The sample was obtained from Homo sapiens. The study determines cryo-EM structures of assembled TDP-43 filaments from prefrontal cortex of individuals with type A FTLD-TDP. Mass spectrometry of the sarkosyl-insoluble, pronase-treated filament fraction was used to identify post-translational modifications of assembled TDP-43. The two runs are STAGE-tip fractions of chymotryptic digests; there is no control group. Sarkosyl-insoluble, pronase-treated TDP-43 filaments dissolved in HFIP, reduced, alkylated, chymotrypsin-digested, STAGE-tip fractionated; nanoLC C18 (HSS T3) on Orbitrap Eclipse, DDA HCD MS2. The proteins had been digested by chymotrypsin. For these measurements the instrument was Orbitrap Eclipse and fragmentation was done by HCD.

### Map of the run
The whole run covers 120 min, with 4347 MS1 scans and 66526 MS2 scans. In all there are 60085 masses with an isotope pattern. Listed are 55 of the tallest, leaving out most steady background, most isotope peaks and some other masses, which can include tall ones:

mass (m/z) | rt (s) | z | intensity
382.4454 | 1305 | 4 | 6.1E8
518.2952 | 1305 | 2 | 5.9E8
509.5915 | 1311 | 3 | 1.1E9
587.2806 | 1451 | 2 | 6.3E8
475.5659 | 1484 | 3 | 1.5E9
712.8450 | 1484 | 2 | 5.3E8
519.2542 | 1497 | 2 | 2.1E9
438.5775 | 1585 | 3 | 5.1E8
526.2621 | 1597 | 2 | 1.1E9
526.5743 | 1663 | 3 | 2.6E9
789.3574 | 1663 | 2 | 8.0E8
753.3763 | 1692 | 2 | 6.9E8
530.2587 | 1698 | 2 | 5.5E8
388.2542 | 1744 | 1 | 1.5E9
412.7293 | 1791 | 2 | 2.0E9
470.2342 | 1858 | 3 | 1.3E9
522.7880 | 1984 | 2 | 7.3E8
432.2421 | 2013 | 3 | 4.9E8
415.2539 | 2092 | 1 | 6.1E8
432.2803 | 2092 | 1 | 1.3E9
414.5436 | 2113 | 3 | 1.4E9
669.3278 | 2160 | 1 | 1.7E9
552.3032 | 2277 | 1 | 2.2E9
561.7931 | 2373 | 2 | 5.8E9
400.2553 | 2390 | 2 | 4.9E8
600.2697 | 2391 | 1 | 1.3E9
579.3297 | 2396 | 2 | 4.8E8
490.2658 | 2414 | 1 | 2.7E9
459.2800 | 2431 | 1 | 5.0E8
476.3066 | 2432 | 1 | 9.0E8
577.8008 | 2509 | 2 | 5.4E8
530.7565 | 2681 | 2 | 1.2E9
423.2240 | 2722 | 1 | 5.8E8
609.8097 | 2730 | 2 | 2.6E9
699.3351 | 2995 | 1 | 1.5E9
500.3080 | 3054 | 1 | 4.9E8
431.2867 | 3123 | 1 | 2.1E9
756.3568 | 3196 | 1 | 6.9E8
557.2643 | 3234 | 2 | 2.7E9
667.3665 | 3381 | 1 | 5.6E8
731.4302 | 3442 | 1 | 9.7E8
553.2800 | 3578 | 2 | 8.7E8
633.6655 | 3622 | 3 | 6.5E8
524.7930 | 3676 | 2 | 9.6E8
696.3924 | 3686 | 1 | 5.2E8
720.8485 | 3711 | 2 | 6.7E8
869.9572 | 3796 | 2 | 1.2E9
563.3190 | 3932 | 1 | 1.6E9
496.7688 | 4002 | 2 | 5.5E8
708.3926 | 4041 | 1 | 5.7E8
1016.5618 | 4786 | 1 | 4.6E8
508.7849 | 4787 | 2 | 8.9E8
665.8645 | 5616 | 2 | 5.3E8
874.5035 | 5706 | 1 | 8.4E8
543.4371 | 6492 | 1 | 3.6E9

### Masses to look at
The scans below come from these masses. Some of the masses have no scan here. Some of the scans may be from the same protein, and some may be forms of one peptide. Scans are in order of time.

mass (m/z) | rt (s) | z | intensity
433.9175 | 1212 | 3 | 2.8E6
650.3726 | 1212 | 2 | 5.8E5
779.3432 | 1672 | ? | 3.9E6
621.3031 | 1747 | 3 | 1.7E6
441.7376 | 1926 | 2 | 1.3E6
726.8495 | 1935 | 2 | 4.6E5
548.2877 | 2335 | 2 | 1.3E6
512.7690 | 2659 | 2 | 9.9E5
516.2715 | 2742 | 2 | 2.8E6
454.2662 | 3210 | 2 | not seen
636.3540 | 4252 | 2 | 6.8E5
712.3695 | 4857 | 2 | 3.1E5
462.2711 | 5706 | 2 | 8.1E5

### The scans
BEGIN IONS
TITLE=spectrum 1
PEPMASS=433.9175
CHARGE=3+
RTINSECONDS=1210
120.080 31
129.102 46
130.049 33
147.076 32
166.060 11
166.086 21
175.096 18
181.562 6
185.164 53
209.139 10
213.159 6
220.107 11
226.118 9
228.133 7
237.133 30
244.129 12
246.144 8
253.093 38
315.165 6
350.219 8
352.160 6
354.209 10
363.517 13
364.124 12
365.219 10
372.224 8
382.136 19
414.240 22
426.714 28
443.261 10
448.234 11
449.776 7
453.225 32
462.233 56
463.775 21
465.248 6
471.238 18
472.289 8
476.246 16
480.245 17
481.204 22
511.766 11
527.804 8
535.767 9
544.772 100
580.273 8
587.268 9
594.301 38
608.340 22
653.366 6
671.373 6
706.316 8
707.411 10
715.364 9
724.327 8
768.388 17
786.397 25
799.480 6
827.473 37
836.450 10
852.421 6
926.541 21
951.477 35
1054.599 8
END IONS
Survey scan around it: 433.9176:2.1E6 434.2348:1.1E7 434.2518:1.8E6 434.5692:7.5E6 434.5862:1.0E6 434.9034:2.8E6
Fragment ions:
147.076,y1 +Q
246.144,y2 +V
827.473,b8
414.240,b8++
926.541,b9 +V
463.775,b9++
1054.599,b10 +Q
527.804,b10++
130.049,y1-NH3
228.133,y2-H2O
799.480,a8
Match: KSRVVAGEVQVQ
Confidence: fairly confident, 90%
Protein: Immunoglobulin superfamily member 8 (IGSF8, Q969P0)

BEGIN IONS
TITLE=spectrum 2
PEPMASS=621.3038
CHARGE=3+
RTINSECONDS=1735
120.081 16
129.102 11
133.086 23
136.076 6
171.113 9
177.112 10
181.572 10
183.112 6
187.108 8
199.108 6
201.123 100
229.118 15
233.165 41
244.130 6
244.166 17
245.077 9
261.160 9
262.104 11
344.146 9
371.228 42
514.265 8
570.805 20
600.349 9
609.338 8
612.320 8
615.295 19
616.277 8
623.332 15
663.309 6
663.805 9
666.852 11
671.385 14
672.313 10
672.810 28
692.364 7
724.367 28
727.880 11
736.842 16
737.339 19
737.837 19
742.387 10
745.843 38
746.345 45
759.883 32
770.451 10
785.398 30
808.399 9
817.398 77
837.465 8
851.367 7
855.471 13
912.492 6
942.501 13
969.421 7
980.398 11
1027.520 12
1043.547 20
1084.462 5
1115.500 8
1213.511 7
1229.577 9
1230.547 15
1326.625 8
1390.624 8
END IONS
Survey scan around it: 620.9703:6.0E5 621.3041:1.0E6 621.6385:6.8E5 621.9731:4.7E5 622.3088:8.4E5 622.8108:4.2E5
Fragment ions:
244.166,y2 +PK
609.338,y10++
666.852,y11++ +D
724.367,y12++ +D
759.883,y13++ +A
817.398,y14++ +D
229.118,b2 +DL
344.146,b3 +D
1115.500,b10
672.313,b12++ +VE
129.102,y1-H2O
692.364,y12-CH4SO++
727.880,y13-CH4SO++
785.398,y14-CH4SO++
808.399,y14-H2O++
663.309,b12-H2O++
201.123,a2
615.295,precursor-H2O+++
663.805,b12-H2O++ iso1
Match: DLDADDINSRVEM[Oxidation]KPK
Confidence: confident, 99%
Protein: Aquaporin-1 (AQP1, P29972)

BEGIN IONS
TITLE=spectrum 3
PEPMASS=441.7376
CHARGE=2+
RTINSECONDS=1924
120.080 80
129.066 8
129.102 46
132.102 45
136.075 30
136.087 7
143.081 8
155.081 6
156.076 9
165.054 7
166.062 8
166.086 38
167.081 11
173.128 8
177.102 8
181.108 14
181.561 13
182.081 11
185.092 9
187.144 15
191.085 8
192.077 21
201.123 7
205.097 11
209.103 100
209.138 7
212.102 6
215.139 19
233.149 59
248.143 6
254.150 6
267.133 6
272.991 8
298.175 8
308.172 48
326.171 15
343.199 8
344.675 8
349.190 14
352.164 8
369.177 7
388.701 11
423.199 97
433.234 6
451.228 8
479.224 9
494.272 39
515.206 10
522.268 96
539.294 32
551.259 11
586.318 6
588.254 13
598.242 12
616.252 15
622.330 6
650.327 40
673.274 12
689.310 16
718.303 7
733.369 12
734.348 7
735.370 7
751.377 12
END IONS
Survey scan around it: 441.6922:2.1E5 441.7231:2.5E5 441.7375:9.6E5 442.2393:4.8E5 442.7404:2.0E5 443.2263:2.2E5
Fragment ions:
132.102,y1 +L
233.149,y2 +T
209.103,b2 +AH
308.172,b3 +V
423.199,b4 +D
212.102,b4++
522.268,b5 +V
650.327,b6 +Q
751.377,b7 +T
215.139,y2-H2O
343.199,y3-H2O
733.369,b7-H2O
734.348,b7-NH3
181.108,a2
494.272,a5
622.330,a6
352.164,internal HVD
451.228,internal HVDV
Match: AHVDVQTL
Confidence: confident, 99%
Protein: Immunoglobulin superfamily member 8 (IGSF8, Q969P0)

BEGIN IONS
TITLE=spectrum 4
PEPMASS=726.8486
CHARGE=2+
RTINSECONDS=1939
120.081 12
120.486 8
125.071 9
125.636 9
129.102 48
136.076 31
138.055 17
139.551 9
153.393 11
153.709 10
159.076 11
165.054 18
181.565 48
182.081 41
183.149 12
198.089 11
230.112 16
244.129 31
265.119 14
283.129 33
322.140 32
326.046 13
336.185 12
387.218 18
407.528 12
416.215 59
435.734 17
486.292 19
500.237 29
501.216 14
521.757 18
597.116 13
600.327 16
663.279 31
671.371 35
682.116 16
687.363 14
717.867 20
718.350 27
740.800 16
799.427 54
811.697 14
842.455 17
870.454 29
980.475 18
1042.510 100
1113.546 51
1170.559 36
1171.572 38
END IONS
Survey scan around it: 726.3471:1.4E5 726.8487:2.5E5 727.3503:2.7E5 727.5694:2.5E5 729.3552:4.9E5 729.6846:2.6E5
Fragment ions:
182.081,y1 +Y
283.129,y2 +T
387.218,b3 +RMV
486.292,b4 +V
600.327,b6 +GG
671.371,b7 +A
336.185,b7++
799.427,b8 +Q
870.454,b9 +A
435.734,b9++
1042.510,b11 +GD
521.757,b11++
1113.546,b12 +A
1170.559,b13 +G
265.119,y2-H2O
322.140,y3-H2O
159.076,internal GT
230.112,internal AGT
136.076,immonium Y
1171.572,b13 iso1
Match: RMVVGGAQAGDAGTY
Confidence: confident, 99%
Protein: Immunoglobulin superfamily member 8 (IGSF8, Q969P0)

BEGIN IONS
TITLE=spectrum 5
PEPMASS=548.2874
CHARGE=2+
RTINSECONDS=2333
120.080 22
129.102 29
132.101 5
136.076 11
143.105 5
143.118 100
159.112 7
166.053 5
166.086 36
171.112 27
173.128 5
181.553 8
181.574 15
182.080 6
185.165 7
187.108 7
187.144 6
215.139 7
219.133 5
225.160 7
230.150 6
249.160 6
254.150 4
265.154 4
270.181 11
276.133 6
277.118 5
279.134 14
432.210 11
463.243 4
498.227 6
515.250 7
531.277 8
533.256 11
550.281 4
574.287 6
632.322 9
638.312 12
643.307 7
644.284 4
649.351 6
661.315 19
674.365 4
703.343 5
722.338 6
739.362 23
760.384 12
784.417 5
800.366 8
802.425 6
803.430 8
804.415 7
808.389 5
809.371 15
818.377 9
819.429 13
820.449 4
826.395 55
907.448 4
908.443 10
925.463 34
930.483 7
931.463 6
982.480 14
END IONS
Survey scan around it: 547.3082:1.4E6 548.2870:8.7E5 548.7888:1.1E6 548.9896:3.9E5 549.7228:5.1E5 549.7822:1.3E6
Fragment ions:
166.086,y1 +F
638.312,y5
739.362,y6 +T
826.395,y7 +S
925.463,y8 +V
171.112,b2 +GI
270.181,b3 +V
802.425,b8
930.483,b9 +Q
276.133,y2-H2O
277.118,y2-NH3
722.338,y6-NH3
808.389,y7-H2O
809.371,y7-NH3
907.448,y8-H2O
908.443,y8-NH3
784.417,b8-H2O
143.118,a2
159.112,internal VS-CO
187.108,internal VS
230.150,internal TK
432.210,internal STKD
120.080,immonium F
Match: GIVSTKDTQF
Confidence: confident, 99%
Protein: Immunoglobulin superfamily member 8 (IGSF8, Q969P0)

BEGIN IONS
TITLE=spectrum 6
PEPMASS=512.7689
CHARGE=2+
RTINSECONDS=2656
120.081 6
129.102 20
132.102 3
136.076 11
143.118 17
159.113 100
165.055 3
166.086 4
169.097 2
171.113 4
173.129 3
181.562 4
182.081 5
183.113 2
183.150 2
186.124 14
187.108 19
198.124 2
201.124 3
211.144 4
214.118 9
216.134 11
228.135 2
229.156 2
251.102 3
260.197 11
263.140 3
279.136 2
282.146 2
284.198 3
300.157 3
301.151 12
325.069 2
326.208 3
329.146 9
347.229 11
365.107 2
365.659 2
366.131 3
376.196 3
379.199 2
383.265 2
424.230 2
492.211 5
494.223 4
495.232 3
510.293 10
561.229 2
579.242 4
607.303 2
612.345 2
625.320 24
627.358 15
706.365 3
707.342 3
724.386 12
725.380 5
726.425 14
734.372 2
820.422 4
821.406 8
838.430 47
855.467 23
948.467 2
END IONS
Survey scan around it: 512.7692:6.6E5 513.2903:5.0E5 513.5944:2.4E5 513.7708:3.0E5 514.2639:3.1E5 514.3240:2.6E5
Fragment ions:
132.102,y1 +L
260.197,y2 +K
347.229,y3 +S
510.293,y4 +Y
625.320,y5 +D
724.386,y6 +V
838.430,y7 +N
187.108,b2 +SV
301.151,b3 +N
820.422,y7-H2O
821.406,y7-NH3
169.097,b2-H2O
159.113,a2
186.124,internal VN-CO
198.124,internal SK-H2O
214.118,internal VN
216.134,internal SK
251.102,internal YS
329.146,internal NVD
366.131,internal DYS
379.199,internal YSK
492.211,internal NVDY
494.223,internal DYSK
136.076,immonium Y
Match: SVNVDYSKL
Confidence: confident, 99%
Protein: Cytochrome c oxidase subunit NDUFA4 (NDUFA4, O00483)

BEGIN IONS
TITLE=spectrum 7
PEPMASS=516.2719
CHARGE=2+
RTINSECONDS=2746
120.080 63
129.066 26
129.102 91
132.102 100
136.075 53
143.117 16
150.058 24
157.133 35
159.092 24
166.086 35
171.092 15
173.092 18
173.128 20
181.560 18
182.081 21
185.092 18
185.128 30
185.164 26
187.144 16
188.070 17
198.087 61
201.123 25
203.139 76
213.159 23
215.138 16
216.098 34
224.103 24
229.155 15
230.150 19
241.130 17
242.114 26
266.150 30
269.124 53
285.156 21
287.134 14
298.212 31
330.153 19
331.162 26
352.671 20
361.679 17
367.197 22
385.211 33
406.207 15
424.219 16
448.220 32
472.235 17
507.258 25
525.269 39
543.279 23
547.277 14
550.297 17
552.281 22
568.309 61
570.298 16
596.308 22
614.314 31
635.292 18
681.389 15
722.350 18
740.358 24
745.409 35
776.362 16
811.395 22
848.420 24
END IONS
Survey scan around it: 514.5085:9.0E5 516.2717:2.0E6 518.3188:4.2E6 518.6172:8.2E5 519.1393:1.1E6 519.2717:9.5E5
Fragment ions:
132.102,y1 +L
203.139,y2 +A
745.409,y8
129.066,b2 +GA
216.098,b3 +S
287.134,b4 +A
185.128,y2-H2O
198.087,b3-H2O
269.124,b4-H2O
552.281,b7-H2O
740.358,b9-H2O
811.395,b10-H2O
331.162,internal TSAA
543.279,internal PSVTSA
Match: GASAPSVTSAAL
Confidence: confident, 99%
Protein: Aflatoxin B1 aldehyde reductase member 2 (AKR7A2, O43488)

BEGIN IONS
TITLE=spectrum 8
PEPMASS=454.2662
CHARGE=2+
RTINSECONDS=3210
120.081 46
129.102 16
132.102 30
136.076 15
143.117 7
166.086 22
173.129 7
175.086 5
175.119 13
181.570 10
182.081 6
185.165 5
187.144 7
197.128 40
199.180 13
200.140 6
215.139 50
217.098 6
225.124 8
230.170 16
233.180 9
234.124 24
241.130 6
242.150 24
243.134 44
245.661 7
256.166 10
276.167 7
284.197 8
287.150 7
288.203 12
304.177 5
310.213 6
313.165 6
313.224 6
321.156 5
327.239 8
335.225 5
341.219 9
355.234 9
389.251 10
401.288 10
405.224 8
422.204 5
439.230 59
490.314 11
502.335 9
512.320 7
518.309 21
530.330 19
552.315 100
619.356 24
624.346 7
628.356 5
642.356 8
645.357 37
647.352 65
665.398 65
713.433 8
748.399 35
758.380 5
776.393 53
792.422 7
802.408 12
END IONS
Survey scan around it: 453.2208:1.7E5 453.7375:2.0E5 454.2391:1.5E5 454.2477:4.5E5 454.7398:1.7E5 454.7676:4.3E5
Fragment ions:
175.119,y1 +R
276.167,y2 +T
439.230,y3 +Y
552.315,y4 +L
665.398,y5 +I
243.134,b2 +EL
422.204,y3-NH3
225.124,b2-H2O
215.139,a2
136.076,immonium Y
Match: ELILYTR
Confidence: leaning, 75%
Not ruled out: ELIITRY (doubtful, 15%); something else (doubtful, 10%)
The fragments do not clearly separate these candidates.

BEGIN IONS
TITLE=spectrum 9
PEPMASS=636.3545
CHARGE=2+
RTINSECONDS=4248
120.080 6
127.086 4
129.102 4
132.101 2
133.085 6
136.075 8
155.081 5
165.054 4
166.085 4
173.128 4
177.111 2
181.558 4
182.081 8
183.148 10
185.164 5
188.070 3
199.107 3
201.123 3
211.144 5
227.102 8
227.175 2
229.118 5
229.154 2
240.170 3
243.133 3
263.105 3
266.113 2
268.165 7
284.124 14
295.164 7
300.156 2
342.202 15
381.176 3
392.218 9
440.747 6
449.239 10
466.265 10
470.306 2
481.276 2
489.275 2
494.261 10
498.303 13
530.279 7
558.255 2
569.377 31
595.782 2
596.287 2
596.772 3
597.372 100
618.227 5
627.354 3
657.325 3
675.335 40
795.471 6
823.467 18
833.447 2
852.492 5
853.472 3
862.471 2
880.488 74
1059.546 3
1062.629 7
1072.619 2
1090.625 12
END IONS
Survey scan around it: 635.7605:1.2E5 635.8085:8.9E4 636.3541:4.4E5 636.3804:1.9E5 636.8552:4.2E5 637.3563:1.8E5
Fragment ions:
182.081,y1 +Y
295.164,y2 +L
392.218,y3 +P
449.239,y4 +G
675.335,y6 +PE
498.303,b4
597.372,b5 +V
823.467,b7 +PE
880.488,b8 +G
440.747,b8++
489.275,b9++ +P
1090.625,b10 +L
657.325,y6-H2O
481.276,b4-NH3
862.471,b8-H2O
1072.619,b10-H2O
470.306,a4
569.377,a5
795.471,a7
852.492,a8
1062.629,a10
627.354,precursor-H2O++
127.086,internal GP-CO
155.081,internal GP
183.148,internal PL-CO
199.107,internal PE-CO
201.123,internal EV-CO
211.144,internal PL
227.102,internal PE
229.118,internal EV
266.113,internal PEG-H2O
268.165,internal GPL
284.124,internal PEG
342.202,internal EVL
381.176,internal PEGP
494.261,internal PEGPL
136.075,immonium Y
Match: REVLVPEGPLY
Confidence: confident, 99%
Protein: Immunoglobulin superfamily member 8 (IGSF8, Q969P0)

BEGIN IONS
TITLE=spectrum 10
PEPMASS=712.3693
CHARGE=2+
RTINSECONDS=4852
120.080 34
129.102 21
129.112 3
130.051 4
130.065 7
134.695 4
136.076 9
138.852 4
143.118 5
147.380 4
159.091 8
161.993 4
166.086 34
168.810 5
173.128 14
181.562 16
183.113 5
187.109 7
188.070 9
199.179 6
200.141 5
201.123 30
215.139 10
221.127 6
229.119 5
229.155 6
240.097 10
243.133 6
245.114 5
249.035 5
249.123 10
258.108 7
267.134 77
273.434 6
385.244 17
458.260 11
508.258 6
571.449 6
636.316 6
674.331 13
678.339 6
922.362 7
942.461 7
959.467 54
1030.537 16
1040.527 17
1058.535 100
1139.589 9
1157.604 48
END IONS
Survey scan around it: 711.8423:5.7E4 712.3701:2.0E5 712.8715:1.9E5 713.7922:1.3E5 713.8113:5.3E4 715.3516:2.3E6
Fragment ions:
166.086,y1 +F
267.134,y2 +T
458.260,b4
674.331,b6 +TD
959.467,b9 +LDG
1058.535,b10 +V
1157.604,b11 +V
249.123,y2-H2O
1040.527,b10-H2O
1139.589,b11-H2O
1030.537,a10
173.128,internal VT-CO
183.113,internal VT-H2O
201.123,internal VT
215.139,internal TL
229.119,internal LD
120.080,immonium F
Match: KTLDTDLDGVVTF
Confidence: confident, 99%
Protein: Calpain-1 catalytic subunit (CAPN1, P07384)

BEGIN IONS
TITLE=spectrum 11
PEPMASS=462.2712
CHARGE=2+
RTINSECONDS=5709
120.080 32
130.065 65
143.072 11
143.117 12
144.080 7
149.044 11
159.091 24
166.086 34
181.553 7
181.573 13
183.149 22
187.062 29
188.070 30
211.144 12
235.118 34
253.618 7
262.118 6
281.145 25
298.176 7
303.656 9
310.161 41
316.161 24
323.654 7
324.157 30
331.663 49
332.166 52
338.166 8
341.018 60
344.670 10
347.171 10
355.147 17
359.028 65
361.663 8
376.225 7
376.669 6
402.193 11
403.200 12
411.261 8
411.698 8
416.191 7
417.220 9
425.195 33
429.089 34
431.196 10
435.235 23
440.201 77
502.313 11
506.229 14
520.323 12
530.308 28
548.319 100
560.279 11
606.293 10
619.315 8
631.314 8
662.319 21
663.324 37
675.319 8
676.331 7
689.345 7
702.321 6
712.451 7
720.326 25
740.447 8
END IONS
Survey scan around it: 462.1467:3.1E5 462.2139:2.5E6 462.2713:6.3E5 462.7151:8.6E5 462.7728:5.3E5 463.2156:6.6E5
Fragment ions:
166.086,y1 +F
376.225,y3 +PL
235.118,b2 +HP
435.235,b4 +SL
548.319,b5 +I
417.220,b4-H2O
530.308,b5-H2O
740.447,b7-H2O
520.323,a5
298.176,internal PSL
411.261,internal PSLI
120.080,immonium F
Match: HPSLIPLF
Confidence: fairly confident, 95%
Protein: Cytochrome c oxidase subunit NDUFA4 (NDUFA4, O00483)

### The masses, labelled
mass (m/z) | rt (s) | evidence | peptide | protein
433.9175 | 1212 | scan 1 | KSRVVAGEVQVQ | IGSF8
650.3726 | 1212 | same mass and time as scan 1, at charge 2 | KSRVVAGEVQVQ | IGSF8
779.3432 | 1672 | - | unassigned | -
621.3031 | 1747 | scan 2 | DLDADDINSRVEM[Oxidation]KPK | AQP1
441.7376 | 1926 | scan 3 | AHVDVQTL | IGSF8
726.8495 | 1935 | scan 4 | RMVVGGAQAGDAGTY | IGSF8
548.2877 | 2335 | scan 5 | GIVSTKDTQF | IGSF8
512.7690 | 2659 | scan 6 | SVNVDYSKL | NDUFA4
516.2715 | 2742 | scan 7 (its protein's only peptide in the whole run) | GASAPSVTSAAL | AKR7A2 (rests on one peptide)
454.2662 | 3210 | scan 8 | ELILYTR (uncertain) | -
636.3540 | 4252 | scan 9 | REVLVPEGPLY | IGSF8
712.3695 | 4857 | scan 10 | KTLDTDLDGVVTF | CAPN1
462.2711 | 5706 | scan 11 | HPSLIPLF | NDUFA4

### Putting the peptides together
- Scans 1, 3, 4, 5 and 9: 5 peptides of Immunoglobulin superfamily member 8 (IGSF8, Q969P0). These scans cover residues 28-38, 77-86, 92-103, 254-268 and 294-301 of its 613 residues.
- Scans 6 and 11: 2 peptides of Cytochrome c oxidase subunit NDUFA4 (NDUFA4, O00483). These scans cover residues 12-19 and 66-74 of its 81 residues.